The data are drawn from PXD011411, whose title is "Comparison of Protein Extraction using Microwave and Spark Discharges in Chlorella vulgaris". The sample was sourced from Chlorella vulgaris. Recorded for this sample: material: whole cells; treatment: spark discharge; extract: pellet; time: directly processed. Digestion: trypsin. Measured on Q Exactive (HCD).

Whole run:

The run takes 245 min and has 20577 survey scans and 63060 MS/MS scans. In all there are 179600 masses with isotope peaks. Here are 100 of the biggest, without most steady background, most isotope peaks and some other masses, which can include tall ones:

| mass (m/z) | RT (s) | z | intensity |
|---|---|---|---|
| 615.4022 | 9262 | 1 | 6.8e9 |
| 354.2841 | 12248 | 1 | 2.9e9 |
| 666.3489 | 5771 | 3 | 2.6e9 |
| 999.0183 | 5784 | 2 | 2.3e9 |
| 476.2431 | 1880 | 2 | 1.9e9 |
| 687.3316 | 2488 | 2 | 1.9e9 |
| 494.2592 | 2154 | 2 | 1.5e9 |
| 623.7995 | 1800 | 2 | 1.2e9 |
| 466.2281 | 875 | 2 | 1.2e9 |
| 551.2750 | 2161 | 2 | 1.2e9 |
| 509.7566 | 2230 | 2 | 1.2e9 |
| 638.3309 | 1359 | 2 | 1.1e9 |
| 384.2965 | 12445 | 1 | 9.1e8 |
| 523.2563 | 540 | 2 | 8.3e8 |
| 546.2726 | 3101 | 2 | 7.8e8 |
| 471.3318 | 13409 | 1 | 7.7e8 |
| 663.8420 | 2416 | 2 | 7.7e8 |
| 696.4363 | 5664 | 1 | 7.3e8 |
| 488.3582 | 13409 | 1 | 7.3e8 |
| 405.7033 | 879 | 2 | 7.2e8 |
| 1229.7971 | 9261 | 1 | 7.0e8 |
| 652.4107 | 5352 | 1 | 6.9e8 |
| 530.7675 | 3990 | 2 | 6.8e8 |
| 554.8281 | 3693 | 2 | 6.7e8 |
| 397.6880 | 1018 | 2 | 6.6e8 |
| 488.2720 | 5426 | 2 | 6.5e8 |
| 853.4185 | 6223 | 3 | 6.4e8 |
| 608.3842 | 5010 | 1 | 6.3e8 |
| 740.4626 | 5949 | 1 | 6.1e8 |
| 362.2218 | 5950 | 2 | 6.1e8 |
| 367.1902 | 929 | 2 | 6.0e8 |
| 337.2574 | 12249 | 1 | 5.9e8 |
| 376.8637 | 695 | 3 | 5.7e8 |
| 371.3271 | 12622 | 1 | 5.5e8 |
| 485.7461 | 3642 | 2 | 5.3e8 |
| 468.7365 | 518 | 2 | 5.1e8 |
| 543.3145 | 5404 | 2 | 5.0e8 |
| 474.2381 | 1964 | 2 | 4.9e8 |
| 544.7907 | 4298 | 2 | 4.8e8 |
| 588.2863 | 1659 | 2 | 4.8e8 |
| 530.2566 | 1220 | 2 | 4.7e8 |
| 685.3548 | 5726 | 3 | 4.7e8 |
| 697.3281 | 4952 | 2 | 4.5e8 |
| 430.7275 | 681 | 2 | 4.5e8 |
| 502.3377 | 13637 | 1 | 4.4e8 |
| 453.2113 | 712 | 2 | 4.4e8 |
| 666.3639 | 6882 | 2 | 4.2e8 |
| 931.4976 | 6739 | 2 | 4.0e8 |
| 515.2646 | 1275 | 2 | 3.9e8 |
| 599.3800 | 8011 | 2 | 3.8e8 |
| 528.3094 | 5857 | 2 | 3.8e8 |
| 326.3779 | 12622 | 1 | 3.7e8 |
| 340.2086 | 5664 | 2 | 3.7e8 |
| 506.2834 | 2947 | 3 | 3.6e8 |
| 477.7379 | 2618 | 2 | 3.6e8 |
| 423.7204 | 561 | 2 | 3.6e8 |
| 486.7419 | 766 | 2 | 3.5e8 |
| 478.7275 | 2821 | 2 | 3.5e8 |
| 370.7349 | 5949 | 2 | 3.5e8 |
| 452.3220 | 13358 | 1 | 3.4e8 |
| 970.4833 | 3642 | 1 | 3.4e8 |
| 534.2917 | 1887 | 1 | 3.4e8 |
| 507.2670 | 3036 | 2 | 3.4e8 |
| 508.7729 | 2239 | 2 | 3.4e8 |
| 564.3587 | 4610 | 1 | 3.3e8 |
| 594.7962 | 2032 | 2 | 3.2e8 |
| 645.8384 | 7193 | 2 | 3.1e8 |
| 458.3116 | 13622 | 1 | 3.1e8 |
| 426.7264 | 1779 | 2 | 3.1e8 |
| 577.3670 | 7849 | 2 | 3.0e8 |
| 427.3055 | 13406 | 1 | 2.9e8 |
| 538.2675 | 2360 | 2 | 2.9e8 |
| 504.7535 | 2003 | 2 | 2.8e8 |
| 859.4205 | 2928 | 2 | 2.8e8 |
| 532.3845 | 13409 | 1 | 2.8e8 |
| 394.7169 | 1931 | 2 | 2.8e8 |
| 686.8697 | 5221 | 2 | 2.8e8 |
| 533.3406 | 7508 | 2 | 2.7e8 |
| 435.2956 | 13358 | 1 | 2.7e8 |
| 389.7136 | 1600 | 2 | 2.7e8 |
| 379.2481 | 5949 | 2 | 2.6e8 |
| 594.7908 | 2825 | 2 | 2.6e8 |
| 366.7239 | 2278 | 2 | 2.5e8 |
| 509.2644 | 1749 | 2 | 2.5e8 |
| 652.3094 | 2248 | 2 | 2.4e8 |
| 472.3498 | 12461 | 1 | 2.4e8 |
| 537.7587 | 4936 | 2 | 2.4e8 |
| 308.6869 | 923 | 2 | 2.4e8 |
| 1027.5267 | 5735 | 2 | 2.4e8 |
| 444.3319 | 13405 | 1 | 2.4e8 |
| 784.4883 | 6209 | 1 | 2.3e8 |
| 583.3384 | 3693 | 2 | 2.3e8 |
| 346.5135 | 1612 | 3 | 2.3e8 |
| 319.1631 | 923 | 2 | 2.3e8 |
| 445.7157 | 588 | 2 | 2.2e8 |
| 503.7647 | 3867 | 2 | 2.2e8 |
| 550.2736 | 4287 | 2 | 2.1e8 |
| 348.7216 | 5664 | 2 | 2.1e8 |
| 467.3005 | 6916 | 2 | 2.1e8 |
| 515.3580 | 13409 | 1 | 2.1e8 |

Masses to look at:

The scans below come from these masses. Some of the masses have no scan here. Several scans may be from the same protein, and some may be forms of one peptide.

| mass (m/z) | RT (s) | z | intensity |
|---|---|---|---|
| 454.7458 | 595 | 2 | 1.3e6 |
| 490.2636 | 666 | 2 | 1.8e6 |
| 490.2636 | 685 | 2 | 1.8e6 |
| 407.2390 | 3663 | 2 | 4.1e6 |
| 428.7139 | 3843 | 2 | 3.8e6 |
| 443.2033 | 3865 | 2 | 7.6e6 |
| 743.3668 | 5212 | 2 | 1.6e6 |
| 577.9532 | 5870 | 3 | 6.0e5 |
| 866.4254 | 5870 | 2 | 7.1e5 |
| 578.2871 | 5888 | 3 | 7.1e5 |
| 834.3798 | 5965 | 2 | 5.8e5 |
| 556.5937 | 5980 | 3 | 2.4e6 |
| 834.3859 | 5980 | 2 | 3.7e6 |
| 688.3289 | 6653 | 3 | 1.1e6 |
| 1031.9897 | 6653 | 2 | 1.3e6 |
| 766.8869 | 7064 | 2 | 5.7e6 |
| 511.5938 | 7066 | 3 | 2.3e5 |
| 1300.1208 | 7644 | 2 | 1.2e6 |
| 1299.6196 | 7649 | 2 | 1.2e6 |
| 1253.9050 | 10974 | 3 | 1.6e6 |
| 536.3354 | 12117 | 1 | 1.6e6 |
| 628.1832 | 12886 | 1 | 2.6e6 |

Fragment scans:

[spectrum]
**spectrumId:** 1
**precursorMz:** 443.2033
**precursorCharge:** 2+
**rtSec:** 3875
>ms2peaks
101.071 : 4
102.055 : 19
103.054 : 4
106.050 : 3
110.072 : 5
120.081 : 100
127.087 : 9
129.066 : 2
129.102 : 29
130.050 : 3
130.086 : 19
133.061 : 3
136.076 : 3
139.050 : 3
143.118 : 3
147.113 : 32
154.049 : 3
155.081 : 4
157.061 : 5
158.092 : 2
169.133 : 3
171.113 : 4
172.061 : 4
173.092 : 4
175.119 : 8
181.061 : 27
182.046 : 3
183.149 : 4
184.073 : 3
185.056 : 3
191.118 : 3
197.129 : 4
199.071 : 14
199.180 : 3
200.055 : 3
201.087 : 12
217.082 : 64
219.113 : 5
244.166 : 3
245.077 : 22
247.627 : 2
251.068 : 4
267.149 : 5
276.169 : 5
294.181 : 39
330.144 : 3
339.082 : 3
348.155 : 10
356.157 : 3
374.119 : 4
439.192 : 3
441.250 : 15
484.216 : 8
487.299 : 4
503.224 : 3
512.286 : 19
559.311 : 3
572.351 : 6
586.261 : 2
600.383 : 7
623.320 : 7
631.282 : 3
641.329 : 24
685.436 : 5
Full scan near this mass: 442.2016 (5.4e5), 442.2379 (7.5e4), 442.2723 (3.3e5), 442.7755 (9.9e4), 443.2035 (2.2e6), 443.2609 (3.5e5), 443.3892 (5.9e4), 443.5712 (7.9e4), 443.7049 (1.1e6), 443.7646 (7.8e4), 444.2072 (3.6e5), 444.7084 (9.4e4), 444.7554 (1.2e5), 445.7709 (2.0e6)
Identified fragments:
147.113	y1+
294.181	y2+
441.250	y3+
512.286	y4+
641.329	y5+
245.077	b2+
374.119	b3+
129.102	y1-H2O+
130.086	y1-NH3+
276.169	y2-H2O+
623.320	y5-H2O+
217.082	a2+
173.092	int EA-CO
191.118	int AF-CO
201.087	int EA
219.113	int AF
330.144	int EAF-H2O
348.155	int EAF
102.055	imm. E
120.081	imm. F
Possible identities:
1. DEEAFFK [0.99]
Source protein: Cytochrome c peroxidase, mitochondrial (D9Q98_009390, A0A9D4TPD1)

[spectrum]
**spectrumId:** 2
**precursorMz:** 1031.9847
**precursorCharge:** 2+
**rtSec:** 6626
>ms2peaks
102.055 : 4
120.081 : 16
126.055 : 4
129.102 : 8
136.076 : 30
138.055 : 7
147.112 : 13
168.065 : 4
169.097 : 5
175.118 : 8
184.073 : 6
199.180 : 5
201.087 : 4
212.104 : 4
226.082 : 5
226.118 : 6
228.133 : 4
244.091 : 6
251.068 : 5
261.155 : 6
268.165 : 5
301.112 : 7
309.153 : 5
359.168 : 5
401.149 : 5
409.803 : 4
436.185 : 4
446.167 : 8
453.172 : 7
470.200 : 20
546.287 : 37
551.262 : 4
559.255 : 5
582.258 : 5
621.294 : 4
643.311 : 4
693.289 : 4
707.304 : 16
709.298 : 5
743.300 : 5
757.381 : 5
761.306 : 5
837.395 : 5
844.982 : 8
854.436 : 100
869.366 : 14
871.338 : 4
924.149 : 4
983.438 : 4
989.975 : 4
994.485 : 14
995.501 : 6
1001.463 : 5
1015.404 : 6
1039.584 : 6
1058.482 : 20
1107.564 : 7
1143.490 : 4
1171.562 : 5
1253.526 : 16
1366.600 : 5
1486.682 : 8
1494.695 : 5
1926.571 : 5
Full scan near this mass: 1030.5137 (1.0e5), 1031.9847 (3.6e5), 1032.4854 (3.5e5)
Identified fragments:
147.112	y1+
261.155	y3+
546.287	y6+
757.381	y8+
854.436	y9+
1001.463	y10+
1058.482	y11+
1171.562	y12+
1486.682	y15+
244.091	b2+
301.112	b3+
129.102	y1-H2O+
643.311	y7-NH3+
837.395	y9-NH3+
983.438	y10-H2O+
994.485	y11-CH4SO+
226.082	b2-H2O+
446.167	b4-H2O+
559.255	b5-H2O+
761.306	b7-H2O+
102.055	a1+
309.153	int PPN
136.076	imm. Y
Possible identities:
1. ENGYLDSLLGM[+15.9949]PPNPSTGGK [0.90]
Source protein: Cytochrome c peroxidase, mitochondrial (D9Q98_009390, A0A9D4TPD1)

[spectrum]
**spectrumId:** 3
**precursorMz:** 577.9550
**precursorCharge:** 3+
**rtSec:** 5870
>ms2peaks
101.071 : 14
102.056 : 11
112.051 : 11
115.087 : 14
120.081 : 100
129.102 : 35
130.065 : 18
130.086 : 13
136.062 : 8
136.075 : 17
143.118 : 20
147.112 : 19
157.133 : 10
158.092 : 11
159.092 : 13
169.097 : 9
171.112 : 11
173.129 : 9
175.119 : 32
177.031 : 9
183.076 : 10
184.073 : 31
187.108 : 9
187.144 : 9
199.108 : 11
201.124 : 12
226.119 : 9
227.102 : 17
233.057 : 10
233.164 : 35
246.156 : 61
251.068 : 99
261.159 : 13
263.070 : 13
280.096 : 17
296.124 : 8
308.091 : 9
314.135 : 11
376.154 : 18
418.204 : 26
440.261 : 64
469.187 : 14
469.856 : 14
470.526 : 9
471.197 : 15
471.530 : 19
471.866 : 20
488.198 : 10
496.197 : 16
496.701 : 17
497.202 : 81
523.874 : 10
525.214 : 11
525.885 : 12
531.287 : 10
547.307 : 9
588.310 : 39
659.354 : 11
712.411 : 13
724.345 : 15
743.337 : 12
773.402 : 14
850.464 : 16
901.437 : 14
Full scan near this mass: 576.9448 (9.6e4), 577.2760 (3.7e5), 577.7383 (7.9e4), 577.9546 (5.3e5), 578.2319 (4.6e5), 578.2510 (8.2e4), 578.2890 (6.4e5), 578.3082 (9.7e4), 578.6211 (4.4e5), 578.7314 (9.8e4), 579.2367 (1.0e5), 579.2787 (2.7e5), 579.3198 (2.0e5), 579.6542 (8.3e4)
Identified fragments:
175.119	y1+
246.156	y2+
418.204	y4+
531.287	y5+
588.310	y6+
659.354	y7+
773.402	y8+
901.437	y10+
261.159	b2+
158.092	y1-NH3+
233.164	a2+
296.124	int PES-H2O
314.135	int PES
102.056	imm. E
120.081	imm. F
159.092	imm. W
Possible identities:
1. FLPESAWGANAGLGDAR [0.99]
Source protein: Cytochrome c peroxidase, mitochondrial (D9Q98_009390, A0A9D4TPD1)

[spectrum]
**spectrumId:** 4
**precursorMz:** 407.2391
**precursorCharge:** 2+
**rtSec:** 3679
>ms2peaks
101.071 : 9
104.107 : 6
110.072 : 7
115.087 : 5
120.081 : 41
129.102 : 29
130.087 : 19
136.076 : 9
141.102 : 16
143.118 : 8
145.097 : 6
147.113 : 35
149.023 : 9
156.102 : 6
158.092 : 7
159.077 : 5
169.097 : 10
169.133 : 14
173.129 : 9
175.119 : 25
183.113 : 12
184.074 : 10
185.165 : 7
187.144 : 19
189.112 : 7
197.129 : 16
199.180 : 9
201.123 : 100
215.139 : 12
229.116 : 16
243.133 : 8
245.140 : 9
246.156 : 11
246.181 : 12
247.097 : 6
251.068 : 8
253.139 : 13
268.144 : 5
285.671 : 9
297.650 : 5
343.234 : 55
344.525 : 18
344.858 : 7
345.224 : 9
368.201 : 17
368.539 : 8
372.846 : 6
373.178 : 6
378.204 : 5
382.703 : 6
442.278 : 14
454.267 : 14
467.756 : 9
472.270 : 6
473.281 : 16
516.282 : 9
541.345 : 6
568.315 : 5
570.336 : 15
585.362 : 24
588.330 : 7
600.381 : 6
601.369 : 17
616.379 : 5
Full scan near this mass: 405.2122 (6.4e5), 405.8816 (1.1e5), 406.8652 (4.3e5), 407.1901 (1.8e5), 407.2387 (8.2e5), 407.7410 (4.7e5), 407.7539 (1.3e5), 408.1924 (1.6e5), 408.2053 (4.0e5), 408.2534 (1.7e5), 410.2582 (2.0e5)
Identified fragments:
147.113	y1+
246.181	y2+
343.234	y3+
585.362	y5+
229.116	b2+
129.102	y1-H2O+
130.087	y1-NH3+
454.267	y4-H2O+
201.123	a2+
Possible identities:
1. DLLEPVK [0.80]
Source protein: Cytochrome c peroxidase, mitochondrial (D9Q98_009390, A0A9D4TPD1), if the peptide is right

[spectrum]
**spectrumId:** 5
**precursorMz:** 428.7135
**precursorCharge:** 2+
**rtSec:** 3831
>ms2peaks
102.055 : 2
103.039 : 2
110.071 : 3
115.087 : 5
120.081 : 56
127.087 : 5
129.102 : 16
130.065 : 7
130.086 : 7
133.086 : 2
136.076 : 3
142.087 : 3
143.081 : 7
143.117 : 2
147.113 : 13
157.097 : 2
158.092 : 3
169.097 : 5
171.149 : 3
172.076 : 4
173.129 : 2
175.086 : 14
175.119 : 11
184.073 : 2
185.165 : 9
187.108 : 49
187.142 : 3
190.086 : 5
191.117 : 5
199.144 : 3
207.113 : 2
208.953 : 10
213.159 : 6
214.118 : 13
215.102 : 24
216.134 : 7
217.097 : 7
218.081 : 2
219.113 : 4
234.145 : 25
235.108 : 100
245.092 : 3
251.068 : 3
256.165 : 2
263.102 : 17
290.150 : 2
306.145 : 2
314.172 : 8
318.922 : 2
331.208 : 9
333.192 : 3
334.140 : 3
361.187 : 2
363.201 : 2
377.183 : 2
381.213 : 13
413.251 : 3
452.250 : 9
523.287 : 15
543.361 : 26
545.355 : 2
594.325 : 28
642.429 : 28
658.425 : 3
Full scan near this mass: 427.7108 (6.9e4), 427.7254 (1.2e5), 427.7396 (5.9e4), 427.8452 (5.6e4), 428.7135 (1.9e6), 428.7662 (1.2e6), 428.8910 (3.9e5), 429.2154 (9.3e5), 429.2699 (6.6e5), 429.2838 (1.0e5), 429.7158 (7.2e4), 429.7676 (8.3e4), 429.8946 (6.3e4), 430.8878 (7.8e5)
Identified fragments:
147.113	y1+
234.145	y2+
381.213	y3+
452.250	y4+
523.287	y5+
594.325	y6+
263.102	b2+
334.140	b3+
129.102	y1-H2O+
130.086	y1-NH3+
216.134	y2-H2O+
363.201	y3-H2O+
245.092	b2-H2O+
235.108	a2+
306.145	a3+
115.087	int AA-CO
143.081	int AA
191.117	int FA-CO
214.118	int AAA
219.113	int FA
290.150	int FAA
361.187	int FAAA
377.183	int AAFS
120.081	imm. F
Possible identities:
1. DFAAAFSK [0.99]
Source protein: Cytochrome c peroxidase, mitochondrial (D9Q98_009390, A0A9D4TPD1)

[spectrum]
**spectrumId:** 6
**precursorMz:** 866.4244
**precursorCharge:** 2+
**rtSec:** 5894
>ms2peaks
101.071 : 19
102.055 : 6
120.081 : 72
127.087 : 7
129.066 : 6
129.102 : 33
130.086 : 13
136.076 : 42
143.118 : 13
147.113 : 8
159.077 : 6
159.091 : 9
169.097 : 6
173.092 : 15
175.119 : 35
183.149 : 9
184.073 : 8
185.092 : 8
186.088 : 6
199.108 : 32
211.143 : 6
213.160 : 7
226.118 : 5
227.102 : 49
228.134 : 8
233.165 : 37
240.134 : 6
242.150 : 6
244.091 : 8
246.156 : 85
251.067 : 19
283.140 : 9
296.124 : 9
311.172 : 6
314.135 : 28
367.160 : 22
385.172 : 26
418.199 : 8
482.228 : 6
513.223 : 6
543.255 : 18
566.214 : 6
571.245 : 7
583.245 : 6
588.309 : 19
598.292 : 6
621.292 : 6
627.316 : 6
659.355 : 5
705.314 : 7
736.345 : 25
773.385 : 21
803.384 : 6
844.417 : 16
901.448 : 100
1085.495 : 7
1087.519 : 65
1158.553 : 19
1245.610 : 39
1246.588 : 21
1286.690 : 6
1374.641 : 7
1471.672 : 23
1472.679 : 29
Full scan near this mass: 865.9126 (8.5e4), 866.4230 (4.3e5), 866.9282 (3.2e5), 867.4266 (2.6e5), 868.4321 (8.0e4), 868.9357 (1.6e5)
Same neutral mass as scan 3, in a different charge state and at about the same time. Shared peaks include that scan's y1+, y2+, y4+, y6+, y7+, y8+ and y10+.
Identified fragments:
175.119	y1+
246.156	y2+
418.199	y4+
588.309	y6+
659.355	y7+
773.385	y8+
844.417	y9+
901.448	y10+
1087.519	y11+
1158.553	y12+
1245.610	y13+
1374.641	y14+
1471.672	y15+
736.345	y15++
627.316	b6-H2O+
233.165	a2+
101.071	int GA-CO
129.066	int GA
159.077	int SA
183.149	int LP-CO
186.088	int AN
199.108	int PE-CO
211.143	int LP
227.102	int PE
228.134	int GLG
242.150	int AGL
244.091	int GDA
296.124	int PES-H2O
314.135	int PES
385.172	int PESA
571.245	int PESAW
102.055	imm. E
120.081	imm. F
159.091	imm. W
1472.679	y15+ isotope
Possible identities:
1. FLPESAWGANAGLGDAR [0.99]
Source protein: Cytochrome c peroxidase, mitochondrial (D9Q98_009390, A0A9D4TPD1)

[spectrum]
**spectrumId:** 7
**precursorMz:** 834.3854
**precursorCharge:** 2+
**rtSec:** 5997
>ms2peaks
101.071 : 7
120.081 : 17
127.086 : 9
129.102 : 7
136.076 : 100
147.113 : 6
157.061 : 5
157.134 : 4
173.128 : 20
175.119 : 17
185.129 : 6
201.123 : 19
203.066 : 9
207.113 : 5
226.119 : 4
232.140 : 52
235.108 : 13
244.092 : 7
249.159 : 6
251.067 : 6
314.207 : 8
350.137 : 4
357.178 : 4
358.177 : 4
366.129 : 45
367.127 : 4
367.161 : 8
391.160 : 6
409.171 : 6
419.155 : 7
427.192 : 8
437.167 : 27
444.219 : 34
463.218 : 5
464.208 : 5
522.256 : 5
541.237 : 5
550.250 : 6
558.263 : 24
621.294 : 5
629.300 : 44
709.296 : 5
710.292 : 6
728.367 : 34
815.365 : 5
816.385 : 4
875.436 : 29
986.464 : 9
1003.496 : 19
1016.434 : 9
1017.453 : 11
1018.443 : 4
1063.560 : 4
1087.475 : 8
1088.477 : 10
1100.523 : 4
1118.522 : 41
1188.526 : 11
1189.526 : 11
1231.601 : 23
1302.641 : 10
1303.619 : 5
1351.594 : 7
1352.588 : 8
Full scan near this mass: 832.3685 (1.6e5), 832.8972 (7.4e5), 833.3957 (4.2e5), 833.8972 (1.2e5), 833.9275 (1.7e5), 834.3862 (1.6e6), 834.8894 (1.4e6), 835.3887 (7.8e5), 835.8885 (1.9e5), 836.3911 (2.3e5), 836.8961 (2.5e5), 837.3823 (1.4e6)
Identified fragments:
175.119	y1+
232.140	y2+
444.219	y4+
558.263	y5+
629.300	y6+
728.367	y7+
875.436	y8+
1003.496	y9+
1118.522	y10+
1231.601	y11+
1302.641	y12+
203.066	b2+
366.129	b3+
437.167	b4+
550.250	b5+
427.192	y4-NH3+
541.237	y5-NH3+
986.464	y9-NH3+
419.155	b4-H2O+
409.171	a4+
522.256	a5+
157.134	int AL-CO
185.129	int AL
207.113	int YA-CO
235.108	int YA
244.092	int DQ
350.137	int DYA
357.178	int LDQ
391.160	int DQF
463.218	int DYAL
101.071	imm. Q
120.081	imm. F
136.076	imm. Y
Possible identities:
1. SDYALDQFVANPDGR [0.99]
Source protein: Cytochrome c peroxidase, mitochondrial (D9Q98_009390, A0A9D4TPD1)
Likely interfering peptide: SIIYTASNGFFSSDR/2 at m/z 832.90, with b2+ 201.123, b3+ 314.207, y4+ 464.208, y7+ 815.365, y10+ 1087.475, y11+ 1188.526, y12+ 1351.594

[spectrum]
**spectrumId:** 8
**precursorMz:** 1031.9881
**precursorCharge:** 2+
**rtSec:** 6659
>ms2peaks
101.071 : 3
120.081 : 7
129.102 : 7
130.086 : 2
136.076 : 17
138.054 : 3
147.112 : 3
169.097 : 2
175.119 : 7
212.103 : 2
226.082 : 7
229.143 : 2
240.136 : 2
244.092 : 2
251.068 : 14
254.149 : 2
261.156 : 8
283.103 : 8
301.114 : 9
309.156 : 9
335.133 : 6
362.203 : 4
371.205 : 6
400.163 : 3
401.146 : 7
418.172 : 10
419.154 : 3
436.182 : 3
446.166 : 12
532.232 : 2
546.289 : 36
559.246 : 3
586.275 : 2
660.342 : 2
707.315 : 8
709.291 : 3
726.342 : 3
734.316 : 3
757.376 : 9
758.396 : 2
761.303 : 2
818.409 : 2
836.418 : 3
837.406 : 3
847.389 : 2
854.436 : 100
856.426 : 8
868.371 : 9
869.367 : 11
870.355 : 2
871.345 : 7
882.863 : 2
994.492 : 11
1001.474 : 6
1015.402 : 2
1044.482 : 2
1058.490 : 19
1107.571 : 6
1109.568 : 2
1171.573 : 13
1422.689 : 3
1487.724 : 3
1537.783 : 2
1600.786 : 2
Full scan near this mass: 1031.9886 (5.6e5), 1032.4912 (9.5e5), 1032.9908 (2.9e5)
Same precursor as scan 2. Recurring here: scan 2's y1+, y3+, y6+, y8+, y9+, y10+, y11+ and y12+.
Identified fragments:
147.112	y1+
261.156	y3+
362.203	y4+
546.289	y6+
757.376	y8+
854.436	y9+
1001.474	y10+
1058.490	y11+
1171.573	y12+
244.092	b2+
301.114	b3+
129.102	y1-H2O+
130.086	y1-NH3+
836.418	y9-H2O+
837.406	y9-NH3+
994.492	y11-CH4SO+
1107.571	y12-CH4SO+
226.082	b2-H2O+
283.103	b3-H2O+
446.166	b4-H2O+
559.246	b5-H2O+
761.303	b7-H2O+
1044.482	b10-H2O+
212.103	int PN
309.156	int PPN
335.133	int NGY
136.076	imm. Y
Possible identities:
1. ENGYLDSLLGM[+15.9949]PPNPSTGGK [0.99]
Source protein: Cytochrome c peroxidase, mitochondrial (D9Q98_009390, A0A9D4TPD1)

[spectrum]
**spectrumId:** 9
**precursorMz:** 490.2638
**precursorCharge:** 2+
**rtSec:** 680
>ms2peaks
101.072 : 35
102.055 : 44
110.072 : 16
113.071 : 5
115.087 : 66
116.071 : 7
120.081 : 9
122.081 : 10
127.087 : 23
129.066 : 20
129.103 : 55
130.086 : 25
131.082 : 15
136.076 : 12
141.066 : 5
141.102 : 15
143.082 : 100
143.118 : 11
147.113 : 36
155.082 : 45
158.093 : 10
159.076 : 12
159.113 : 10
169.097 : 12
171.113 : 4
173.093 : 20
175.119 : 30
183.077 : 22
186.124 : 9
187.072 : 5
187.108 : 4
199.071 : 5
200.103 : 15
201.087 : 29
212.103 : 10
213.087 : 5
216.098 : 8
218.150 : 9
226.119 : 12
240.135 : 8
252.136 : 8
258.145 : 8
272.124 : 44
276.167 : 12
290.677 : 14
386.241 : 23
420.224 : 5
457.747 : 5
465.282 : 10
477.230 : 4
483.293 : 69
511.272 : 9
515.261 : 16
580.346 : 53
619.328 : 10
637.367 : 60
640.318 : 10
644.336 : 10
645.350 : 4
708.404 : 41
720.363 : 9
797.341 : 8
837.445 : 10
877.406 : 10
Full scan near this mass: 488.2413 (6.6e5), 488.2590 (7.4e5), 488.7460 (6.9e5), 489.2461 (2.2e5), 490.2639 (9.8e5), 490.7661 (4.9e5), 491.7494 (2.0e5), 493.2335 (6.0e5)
Identified fragments:
147.113	y1+
218.150	y2+
386.241	y4+
483.293	y5+
580.346	y6+
290.677	y6++
637.367	y7+
708.404	y8+
837.445	y9+
143.082	b2+
272.124	b3+
129.103	y1-H2O+
130.086	y1-NH3+
115.087	a2+
101.072	int AG-CO
127.087	int GP-CO
129.066	int AG
141.102	int PA-CO
155.082	int GP
169.097	int PA
173.093	int AE-CO
183.077	int AE-H2O
201.087	int AE
226.119	int AGP
240.135	int PAA
252.136	int GPP
102.055	imm. E
Possible identities:
1. AAEAGPPPAAK [0.99]
Source protein: Cytochrome c peroxidase, mitochondrial (D9Q98_009390, A0A9D4TPD1)

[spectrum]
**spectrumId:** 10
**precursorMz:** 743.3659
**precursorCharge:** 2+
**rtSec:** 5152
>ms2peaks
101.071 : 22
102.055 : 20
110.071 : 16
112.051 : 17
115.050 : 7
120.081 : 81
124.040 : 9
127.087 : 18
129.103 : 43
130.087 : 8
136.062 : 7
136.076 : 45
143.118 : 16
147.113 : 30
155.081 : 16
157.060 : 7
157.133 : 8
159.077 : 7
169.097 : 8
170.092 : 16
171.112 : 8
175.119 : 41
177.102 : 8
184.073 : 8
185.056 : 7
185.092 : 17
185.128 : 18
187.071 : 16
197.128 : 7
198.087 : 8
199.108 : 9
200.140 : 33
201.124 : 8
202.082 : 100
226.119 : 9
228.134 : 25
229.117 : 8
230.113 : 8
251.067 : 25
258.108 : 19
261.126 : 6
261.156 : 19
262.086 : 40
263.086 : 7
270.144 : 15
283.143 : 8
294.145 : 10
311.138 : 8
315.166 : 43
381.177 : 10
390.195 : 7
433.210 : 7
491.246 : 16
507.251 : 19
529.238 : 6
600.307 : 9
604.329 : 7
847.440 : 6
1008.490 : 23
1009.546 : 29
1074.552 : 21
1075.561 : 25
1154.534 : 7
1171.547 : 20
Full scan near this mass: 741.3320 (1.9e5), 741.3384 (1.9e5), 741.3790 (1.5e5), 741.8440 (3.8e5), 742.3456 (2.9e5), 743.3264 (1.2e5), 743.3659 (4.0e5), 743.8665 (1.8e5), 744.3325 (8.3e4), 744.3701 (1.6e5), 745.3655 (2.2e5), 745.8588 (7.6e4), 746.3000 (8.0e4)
Identified fragments:
147.113	y1+
261.156	y2+
390.195	y3+
491.246	y4+
604.329	y5+
1008.490	y8+
1171.547	y9+
202.082	b2+
315.166	b3+
129.103	y1-H2O+
130.087	y1-NH3+
1154.534	y9-NH3+
184.073	b2-H2O+
185.056	b2-NH3+
101.071	imm. Q
102.055	imm. E
120.081	imm. F
136.076	imm. Y
Possible identities:
1. SNLYFQELTENK [0.99]
Source protein: Cytochrome c peroxidase, mitochondrial (D9Q98_009390, A0A9D4TPD1)

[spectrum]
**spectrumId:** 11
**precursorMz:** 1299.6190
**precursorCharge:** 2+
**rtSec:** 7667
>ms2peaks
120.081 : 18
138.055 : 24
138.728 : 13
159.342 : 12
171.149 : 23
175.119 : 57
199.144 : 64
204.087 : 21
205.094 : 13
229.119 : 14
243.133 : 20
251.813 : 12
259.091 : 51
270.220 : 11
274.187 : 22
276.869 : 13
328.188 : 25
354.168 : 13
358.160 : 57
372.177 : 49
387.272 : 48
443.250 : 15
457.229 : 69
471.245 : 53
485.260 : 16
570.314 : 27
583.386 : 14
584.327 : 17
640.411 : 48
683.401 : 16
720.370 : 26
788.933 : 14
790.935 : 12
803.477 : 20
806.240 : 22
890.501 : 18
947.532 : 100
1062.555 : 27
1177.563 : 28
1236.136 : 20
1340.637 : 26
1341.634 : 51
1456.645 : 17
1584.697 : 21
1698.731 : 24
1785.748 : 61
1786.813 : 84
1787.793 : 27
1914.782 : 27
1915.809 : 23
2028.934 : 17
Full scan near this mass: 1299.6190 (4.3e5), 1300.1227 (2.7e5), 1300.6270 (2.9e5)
Identified fragments:
175.119	y1+
274.187	y2+
387.272	y3+
583.386	y5+
640.411	y6+
803.477	y7+
890.501	y8+
947.532	y9+
1062.555	y10+
1177.563	y11+
1340.637	y12+
1584.697	y14+
1698.731	y15+
199.144	b2+
328.188	b3+
457.229	b4+
570.314	b5+
683.401	b6+
171.149	a2+
229.119	int VE
243.133	int EL
259.091	int EE
354.168	int EEL-H2O
358.160	int VEE
372.177	int EEL
443.250	int LLES
471.245	int VEEL
485.260	int EELL
1341.634	y12+ isotope
Possible identities:
1. VVEELLESNEDYDDGSYGPVLVR isolated at M+1 [0.95]
Source protein: Cytochrome c peroxidase, mitochondrial (D9Q98_009390, A0A9D4TPD1)

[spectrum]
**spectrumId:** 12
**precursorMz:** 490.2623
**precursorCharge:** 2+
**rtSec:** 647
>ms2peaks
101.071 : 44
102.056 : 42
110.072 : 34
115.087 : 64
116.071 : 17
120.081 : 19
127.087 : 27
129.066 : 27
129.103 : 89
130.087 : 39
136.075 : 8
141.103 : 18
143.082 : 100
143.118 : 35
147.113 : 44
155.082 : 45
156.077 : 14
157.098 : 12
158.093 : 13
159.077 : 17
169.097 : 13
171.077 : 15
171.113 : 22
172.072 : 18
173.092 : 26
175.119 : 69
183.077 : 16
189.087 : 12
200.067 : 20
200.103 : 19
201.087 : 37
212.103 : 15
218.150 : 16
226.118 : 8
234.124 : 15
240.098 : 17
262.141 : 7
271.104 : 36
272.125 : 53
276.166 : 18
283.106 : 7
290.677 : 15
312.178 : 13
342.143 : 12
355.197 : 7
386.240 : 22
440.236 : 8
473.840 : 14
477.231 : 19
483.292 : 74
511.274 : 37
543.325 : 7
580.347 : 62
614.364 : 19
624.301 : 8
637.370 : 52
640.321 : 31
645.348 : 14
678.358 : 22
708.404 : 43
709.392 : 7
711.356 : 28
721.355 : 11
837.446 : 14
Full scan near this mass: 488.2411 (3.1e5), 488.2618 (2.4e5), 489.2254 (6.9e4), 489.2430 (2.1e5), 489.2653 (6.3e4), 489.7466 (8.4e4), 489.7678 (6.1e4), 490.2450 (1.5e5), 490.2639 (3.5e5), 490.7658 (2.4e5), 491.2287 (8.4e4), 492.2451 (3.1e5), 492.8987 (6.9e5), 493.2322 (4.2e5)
Same precursor as scan 9. The peaks in common include that scan's y2+, y4+, y5+, y6+, y6++, y7+, y8+ and y9+.
Identified fragments:
147.113	y1+
218.150	y2+
386.240	y4+
483.292	y5+
580.347	y6+
290.677	y6++
637.370	y7+
708.404	y8+
837.446	y9+
143.082	b2+
272.125	b3+
129.103	y1-H2O+
130.087	y1-NH3+
115.087	a2+
226.118	int AGP
102.056	imm. E
Possible identities:
1. AAEAGPPPAAK [0.99]
Source protein: Cytochrome c peroxidase, mitochondrial (D9Q98_009390, A0A9D4TPD1)

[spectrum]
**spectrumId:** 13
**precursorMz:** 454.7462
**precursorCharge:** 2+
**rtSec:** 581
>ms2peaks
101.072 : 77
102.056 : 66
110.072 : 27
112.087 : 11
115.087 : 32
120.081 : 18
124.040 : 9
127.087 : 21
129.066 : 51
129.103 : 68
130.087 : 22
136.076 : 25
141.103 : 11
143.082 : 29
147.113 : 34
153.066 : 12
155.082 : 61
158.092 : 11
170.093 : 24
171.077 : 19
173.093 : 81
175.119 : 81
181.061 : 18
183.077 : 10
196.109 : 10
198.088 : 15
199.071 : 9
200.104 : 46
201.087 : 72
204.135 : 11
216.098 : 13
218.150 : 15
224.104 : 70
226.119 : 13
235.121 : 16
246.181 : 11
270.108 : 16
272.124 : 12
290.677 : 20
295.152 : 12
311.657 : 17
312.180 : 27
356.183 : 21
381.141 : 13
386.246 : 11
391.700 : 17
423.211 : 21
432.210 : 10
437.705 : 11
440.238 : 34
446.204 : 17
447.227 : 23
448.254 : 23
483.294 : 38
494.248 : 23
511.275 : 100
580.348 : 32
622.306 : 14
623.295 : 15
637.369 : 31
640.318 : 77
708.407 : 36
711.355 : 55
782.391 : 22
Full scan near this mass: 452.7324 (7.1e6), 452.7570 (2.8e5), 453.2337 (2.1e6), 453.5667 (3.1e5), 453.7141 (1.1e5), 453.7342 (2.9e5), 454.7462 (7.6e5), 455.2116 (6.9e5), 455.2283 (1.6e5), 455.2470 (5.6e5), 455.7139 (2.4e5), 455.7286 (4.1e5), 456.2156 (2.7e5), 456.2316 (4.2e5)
Against scan 12, this peptide measures about 71.03 Da lighter. Recurring here: scan 12's y1+, y2+, y4+, y5+, y6+, y6++, y7+ and y8+. Shifted by that mass: scan 12's b3+ to 201.087 (b2+ here).
Identified fragments:
147.113	y1+
218.150	y2+
386.246	y4+
483.294	y5+
580.348	y6+
290.677	y6++
637.369	y7+
708.407	y8+
201.087	b2+
272.124	b3+
129.103	y1-H2O+
130.087	y1-NH3+
183.077	b2-H2O+
173.093	a2+
226.119	int AGP
102.056	imm. E
Possible identities:
1. AEAGPPPAAK [0.99]
Source protein: Cytochrome c peroxidase, mitochondrial (D9Q98_009390, A0A9D4TPD1)

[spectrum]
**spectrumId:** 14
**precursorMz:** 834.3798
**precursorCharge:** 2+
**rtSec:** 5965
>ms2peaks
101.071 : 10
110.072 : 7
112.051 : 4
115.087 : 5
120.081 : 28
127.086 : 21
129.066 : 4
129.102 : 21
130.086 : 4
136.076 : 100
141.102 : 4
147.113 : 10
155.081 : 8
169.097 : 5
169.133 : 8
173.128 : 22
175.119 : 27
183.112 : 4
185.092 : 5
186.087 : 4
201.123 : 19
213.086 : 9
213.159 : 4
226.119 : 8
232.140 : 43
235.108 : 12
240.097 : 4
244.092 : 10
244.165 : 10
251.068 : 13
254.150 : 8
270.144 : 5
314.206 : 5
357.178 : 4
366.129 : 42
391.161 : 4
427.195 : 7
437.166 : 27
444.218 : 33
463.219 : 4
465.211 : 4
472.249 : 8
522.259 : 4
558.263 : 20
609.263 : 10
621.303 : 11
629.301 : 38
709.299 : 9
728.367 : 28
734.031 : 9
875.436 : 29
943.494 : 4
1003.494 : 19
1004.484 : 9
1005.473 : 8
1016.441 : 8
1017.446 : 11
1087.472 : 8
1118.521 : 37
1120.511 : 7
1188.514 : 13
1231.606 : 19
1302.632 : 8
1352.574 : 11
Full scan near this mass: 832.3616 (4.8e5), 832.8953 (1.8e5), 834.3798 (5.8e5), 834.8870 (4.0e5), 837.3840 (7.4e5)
The same precursor as scan 7. Recurring here: that scan's y5+, y6+, y7+, y8+, y9+, y10+, y11+ and y12+.
Identified fragments:
175.119	y1+
232.140	y2+
444.218	y4+
558.263	y5+
629.301	y6+
728.367	y7+
875.436	y8+
1003.494	y9+
1118.521	y10+
1231.606	y11+
1302.632	y12+
366.129	b3+
437.166	b4+
427.195	y4-NH3+
185.092	int PD-CO
186.087	int AN
213.086	int PD
235.108	int YA
244.092	int DQ
357.178	int LDQ
391.161	int DQF
463.219	int DYAL
101.071	imm. Q
120.081	imm. F
136.076	imm. Y
Possible identities:
1. SDYALDQFVANPDGR [0.90]
Source protein: Cytochrome c peroxidase, mitochondrial (D9Q98_009390, A0A9D4TPD1)

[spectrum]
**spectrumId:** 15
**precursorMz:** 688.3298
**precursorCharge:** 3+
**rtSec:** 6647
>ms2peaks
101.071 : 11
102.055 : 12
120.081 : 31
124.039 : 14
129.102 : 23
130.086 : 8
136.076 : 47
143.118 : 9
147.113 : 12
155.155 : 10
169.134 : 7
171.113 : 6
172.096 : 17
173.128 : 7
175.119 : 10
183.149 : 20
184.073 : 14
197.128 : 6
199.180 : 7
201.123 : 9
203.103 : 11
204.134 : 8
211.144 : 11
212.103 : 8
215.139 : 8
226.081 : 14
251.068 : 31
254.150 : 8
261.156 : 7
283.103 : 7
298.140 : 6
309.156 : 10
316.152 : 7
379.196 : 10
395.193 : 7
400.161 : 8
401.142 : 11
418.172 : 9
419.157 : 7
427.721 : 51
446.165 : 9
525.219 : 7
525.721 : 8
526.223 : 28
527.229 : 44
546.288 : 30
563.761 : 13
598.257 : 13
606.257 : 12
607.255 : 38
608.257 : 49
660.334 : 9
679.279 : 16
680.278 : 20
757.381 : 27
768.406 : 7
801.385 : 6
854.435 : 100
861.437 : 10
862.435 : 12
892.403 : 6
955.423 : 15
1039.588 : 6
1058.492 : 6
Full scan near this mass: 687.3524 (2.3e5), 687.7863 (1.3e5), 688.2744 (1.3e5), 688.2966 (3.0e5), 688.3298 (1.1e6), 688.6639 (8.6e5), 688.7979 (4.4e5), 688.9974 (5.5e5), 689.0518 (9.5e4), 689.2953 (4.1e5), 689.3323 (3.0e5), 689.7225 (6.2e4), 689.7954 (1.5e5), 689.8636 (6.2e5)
Same neutral mass as scan 8, in a different charge state and at about the same time. Recurring here: scan 8's y1+, y3+, y6+, y8+, y9+ and y11+.
Identified fragments:
147.113	y1+
204.134	y2+
261.156	y3+
546.288	y6+
660.334	y7+
757.381	y8+
379.196	y8++
854.435	y9+
427.721	y9++
1058.492	y11+
892.403	b8+
129.102	y1-H2O+
130.086	y1-NH3+
226.081	b2-H2O+
283.103	b3-H2O+
446.165	b4-H2O+
102.055	a1+
298.140	int LDS-H2O
309.156	int PPN
316.152	int LDS
136.076	imm. Y
Possible identities:
1. ENGYLDSLLGM[+15.9949]PPNPSTGGK [0.90]
Source protein: Cytochrome c peroxidase, mitochondrial (D9Q98_009390, A0A9D4TPD1)

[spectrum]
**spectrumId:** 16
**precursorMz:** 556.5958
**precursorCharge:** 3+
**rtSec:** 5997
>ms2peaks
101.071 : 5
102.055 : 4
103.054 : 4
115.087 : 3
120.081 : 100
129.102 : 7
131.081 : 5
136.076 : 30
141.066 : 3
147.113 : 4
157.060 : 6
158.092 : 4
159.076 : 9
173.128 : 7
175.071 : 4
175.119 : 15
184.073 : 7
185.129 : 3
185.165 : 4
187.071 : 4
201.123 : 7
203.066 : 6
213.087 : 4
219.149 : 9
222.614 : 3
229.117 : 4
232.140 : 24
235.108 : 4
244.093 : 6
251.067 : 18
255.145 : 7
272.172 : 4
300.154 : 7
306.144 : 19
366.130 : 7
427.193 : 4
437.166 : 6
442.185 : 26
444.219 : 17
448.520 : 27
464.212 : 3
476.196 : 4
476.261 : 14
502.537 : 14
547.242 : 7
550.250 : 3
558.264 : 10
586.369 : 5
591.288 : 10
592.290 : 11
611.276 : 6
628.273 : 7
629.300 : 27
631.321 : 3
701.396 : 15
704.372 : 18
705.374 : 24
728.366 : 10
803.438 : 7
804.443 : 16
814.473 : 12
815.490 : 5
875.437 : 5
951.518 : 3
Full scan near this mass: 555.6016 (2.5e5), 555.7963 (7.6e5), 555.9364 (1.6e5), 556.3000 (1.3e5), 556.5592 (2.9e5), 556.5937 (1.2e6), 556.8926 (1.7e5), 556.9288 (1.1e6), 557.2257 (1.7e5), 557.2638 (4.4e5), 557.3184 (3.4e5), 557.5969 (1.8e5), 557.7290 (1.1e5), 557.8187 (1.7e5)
Same neutral mass as scan 7, in a different charge state and at about the same time. Shared peaks include scan 7's b5+, y1+, y2+, y4+, y5+, y6+, y7+ and y8+.
Identified fragments:
175.119	y1+
232.140	y2+
444.219	y4+
222.614	y4++
558.264	y5+
629.300	y6+
728.366	y7+
875.437	y8+
203.066	b2+
366.130	b3+
437.166	b4+
550.250	b5+
158.092	y1-NH3+
427.193	y4-NH3+
175.071	a2+
185.129	int AL
201.123	int LD-CO
213.087	int PD
229.117	int LD
235.108	int YA
244.093	int DQ
300.154	int ALD
101.071	imm. Q
120.081	imm. F
136.076	imm. Y
Possible identities:
1. SDYALDQFVANPDGR [0.99]
Source protein: Cytochrome c peroxidase, mitochondrial (D9Q98_009390, A0A9D4TPD1)

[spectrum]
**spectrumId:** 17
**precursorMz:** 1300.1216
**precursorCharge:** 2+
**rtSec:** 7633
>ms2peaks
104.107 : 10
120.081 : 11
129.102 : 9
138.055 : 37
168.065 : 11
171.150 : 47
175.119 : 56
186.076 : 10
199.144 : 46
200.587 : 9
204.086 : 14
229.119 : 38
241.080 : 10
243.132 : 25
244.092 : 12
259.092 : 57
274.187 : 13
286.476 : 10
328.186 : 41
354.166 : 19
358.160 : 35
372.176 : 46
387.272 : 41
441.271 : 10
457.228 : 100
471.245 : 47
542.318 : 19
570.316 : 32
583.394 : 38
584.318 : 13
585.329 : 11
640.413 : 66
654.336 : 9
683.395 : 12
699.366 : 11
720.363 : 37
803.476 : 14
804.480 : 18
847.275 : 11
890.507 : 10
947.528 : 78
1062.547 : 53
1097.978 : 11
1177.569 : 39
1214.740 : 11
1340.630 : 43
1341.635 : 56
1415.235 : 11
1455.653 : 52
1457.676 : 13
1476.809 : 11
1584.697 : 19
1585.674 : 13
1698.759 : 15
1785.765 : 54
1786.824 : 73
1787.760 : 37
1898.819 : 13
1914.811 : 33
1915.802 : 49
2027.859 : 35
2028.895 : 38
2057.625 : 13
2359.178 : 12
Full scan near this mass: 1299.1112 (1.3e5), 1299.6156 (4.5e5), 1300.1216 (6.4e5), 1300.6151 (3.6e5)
Identified fragments:
175.119	y1+
274.187	y2+
387.272	y3+
583.394	y5+
640.413	y6+
803.476	y7+
890.507	y8+
947.528	y9+
1062.547	y10+
1177.569	y11+
1340.630	y12+
1455.653	y13+
1584.697	y14+
1698.759	y15+
1785.765	y16+
1914.811	y17+
199.144	b2+
328.186	b3+
457.228	b4+
570.316	b5+
683.395	b6+
171.150	a2+
542.318	a5+
229.119	int VE
241.080	int EE-H2O
243.132	int EL
244.092	int NE
259.092	int EE
354.166	int EEL-H2O
358.160	int VEE
372.176	int EEL
471.245	int VEEL
804.480	y7+ isotope
1341.635	y12+ isotope
1915.802	y17+ isotope
Possible identities:
1. VVEELLESNEDYDDGSYGPVLVR isolated at M+2 [0.99]
Source protein: Cytochrome c peroxidase, mitochondrial (D9Q98_009390, A0A9D4TPD1)

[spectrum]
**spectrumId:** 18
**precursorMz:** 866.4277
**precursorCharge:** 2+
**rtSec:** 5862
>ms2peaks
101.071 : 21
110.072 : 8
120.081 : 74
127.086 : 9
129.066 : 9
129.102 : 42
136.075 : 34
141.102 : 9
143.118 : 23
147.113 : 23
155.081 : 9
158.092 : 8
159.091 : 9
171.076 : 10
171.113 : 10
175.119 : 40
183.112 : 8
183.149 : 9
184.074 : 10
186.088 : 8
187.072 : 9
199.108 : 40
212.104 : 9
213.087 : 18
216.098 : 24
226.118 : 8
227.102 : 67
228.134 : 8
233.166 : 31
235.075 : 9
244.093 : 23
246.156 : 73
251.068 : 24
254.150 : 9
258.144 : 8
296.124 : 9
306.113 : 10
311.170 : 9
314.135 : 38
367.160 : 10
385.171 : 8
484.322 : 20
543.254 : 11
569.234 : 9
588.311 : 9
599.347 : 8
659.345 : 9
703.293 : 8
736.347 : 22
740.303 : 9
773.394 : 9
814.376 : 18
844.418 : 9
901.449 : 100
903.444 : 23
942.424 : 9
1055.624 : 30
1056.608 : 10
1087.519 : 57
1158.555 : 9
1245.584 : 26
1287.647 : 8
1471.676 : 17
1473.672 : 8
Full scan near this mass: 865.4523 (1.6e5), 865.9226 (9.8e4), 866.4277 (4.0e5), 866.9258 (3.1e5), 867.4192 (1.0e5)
The same neutral mass as scan 3, in a different charge state and at about the same time. The peaks in common include scan 3's y1+, y2+, y6+, y7+, y8+ and y10+.
Identified fragments:
175.119	y1+
246.156	y2+
588.311	y6+
659.345	y7+
773.394	y8+
844.418	y9+
901.449	y10+
1087.519	y11+
1158.555	y12+
1245.584	y13+
1471.676	y15+
736.347	y15++
158.092	y1-NH3+
233.166	a2+
228.134	int GLG
244.093	int GDA
296.124	int PES-H2O
314.135	int PES
385.171	int PESA
120.081	imm. F
159.091	imm. W
Possible identities:
1. FLPESAWGANAGLGDAR [0.99]
Source protein: Cytochrome c peroxidase, mitochondrial (D9Q98_009390, A0A9D4TPD1)

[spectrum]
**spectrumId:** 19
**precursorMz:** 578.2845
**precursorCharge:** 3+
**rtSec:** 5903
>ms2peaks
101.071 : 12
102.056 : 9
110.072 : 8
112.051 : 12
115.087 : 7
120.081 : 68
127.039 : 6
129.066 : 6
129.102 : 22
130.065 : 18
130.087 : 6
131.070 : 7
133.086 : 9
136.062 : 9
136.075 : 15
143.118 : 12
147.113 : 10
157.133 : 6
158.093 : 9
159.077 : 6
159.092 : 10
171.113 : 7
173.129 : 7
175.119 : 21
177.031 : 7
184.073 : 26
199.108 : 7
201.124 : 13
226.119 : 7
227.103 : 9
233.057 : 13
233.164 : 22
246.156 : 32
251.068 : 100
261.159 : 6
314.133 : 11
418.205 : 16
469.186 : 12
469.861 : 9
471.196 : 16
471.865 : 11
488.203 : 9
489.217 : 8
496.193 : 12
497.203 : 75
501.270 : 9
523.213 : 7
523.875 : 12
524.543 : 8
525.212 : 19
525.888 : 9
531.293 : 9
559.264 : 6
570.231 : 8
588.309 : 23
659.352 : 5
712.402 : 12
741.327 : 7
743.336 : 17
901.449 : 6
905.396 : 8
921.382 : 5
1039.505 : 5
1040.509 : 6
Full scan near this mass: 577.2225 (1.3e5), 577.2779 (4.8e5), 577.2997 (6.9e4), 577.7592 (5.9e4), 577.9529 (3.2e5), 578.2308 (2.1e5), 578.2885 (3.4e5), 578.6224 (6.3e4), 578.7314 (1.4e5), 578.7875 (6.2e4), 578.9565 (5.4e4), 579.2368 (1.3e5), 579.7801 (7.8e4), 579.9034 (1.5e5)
Identified fragments:
175.119	y1+
246.156	y2+
418.205	y4+
531.293	y5+
588.309	y6+
659.352	y7+
901.449	y10+
261.159	b2+
158.093	y1-NH3+
233.164	a2+
314.133	int PES
102.056	imm. E
120.081	imm. F
159.092	imm. W
Possible identities:
1. FLPESAWGANAGLGDAR isolated at M+1 [0.98]
Source protein: Cytochrome c peroxidase, mitochondrial (D9Q98_009390, A0A9D4TPD1)

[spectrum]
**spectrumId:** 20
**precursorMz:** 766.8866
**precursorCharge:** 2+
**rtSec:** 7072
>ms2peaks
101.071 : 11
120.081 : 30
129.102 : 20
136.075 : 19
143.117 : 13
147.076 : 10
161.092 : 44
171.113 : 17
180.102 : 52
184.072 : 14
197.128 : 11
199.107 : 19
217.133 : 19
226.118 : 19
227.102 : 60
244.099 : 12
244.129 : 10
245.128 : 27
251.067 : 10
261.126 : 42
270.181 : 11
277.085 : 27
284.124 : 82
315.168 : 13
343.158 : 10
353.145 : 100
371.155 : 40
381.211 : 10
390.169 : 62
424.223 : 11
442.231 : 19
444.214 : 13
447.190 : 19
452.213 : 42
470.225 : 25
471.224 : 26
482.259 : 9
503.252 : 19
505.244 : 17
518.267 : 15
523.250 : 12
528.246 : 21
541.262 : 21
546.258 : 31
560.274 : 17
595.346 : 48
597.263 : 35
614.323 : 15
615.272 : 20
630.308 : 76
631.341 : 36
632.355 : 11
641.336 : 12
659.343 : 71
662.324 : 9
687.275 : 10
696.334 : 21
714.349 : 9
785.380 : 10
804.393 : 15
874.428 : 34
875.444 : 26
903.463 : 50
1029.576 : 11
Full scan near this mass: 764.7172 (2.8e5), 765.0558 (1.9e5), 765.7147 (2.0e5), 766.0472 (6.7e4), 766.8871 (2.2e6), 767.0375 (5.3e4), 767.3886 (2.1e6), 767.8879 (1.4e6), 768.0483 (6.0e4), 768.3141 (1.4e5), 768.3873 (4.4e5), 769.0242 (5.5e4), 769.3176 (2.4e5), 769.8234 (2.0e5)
Identified fragments:
161.092	y2+
630.308	y7+
874.428	y9+
261.126	b2+
390.169	b3+
503.252	b4+
560.274	b5+
659.343	b6+
903.463	b8+
197.128	b2-CH4SO+
595.346	b6-CH4SO+
641.336	b6-H2O+
226.118	int GSV-H2O
244.129	int GSV
270.181	int LGV
284.124	int PEG
315.168	int GSVA
371.155	int PEGS
447.190	int M[+15.9949]ELG
470.225	int PEGSV
471.224	int PFPE
528.246	int PFPEG
541.262	int PEGSVA
120.081	imm. F
Possible identities:
1. LM[+15.9949]ELGVPFPEGSVAA [0.99]
Source protein: Cytochrome c peroxidase, mitochondrial (D9Q98_009390, A0A9D4TPD1)

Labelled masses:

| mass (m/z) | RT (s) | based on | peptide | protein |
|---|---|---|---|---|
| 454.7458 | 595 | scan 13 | AEAGPPPAAK | Cytochrome c peroxidase, mitochondrial (A0A9D4TPD1) |
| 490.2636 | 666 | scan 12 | AAEAGPPPAAK | Cytochrome c peroxidase, mitochondrial (A0A9D4TPD1) |
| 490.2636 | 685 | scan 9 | AAEAGPPPAAK | Cytochrome c peroxidase, mitochondrial (A0A9D4TPD1) |
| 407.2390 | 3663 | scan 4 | DLLEPVK (uncertain) | Cytochrome c peroxidase, mitochondrial (A0A9D4TPD1), if the peptide is right |
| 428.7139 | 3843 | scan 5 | DFAAAFSK | Cytochrome c peroxidase, mitochondrial (A0A9D4TPD1) |
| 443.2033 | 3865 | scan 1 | DEEAFFK | Cytochrome c peroxidase, mitochondrial (A0A9D4TPD1) |
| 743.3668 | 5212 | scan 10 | SNLYFQELTENK | Cytochrome c peroxidase, mitochondrial (A0A9D4TPD1) |
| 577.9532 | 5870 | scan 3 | FLPESAWGANAGLGDAR | Cytochrome c peroxidase, mitochondrial (A0A9D4TPD1) |
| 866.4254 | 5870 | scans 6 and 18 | FLPESAWGANAGLGDAR | Cytochrome c peroxidase, mitochondrial (A0A9D4TPD1) |
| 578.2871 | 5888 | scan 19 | FLPESAWGANAGLGDAR isolated at M+1 | Cytochrome c peroxidase, mitochondrial (A0A9D4TPD1) |
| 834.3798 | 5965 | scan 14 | SDYALDQFVANPDGR | Cytochrome c peroxidase, mitochondrial (A0A9D4TPD1) |
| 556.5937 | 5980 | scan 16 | SDYALDQFVANPDGR | Cytochrome c peroxidase, mitochondrial (A0A9D4TPD1) |
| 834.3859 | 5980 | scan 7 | SDYALDQFVANPDGR | Cytochrome c peroxidase, mitochondrial (A0A9D4TPD1) |
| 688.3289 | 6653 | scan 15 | ENGYLDSLLGM[+15.9949]PPNPSTGGK | Cytochrome c peroxidase, mitochondrial (A0A9D4TPD1) |
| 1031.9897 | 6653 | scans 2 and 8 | ENGYLDSLLGM[+15.9949]PPNPSTGGK | Cytochrome c peroxidase, mitochondrial (A0A9D4TPD1) |
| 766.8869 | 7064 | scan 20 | LM[+15.9949]ELGVPFPEGSVAA | Cytochrome c peroxidase, mitochondrial (A0A9D4TPD1) |
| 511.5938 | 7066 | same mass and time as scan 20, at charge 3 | LM[+15.9949]ELGVPFPEGSVAA | Cytochrome c peroxidase, mitochondrial (A0A9D4TPD1) |
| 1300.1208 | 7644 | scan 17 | VVEELLESNEDYDDGSYGPVLVR isolated at M+2 | Cytochrome c peroxidase, mitochondrial (A0A9D4TPD1) |
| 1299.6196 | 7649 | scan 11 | VVEELLESNEDYDDGSYGPVLVR isolated at M+1 | Cytochrome c peroxidase, mitochondrial (A0A9D4TPD1) |
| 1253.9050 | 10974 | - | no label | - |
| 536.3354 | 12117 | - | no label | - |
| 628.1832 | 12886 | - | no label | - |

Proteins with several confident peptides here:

- Scans 1, 2, 3, 5, 6, 7, 8, 9, 10, 11, 12, 13, 14, 15, 16, 17, 18, 19 and 20: 10 peptides of Cytochrome c peroxidase, mitochondrial (D9Q98_009390, A0A9D4TPD1). These scans cover residues 21-31, 55-74, 87-109, 134-150, 192-206, 262-273 and 317-346 of its 352 residues. Scan 4 may belong here too.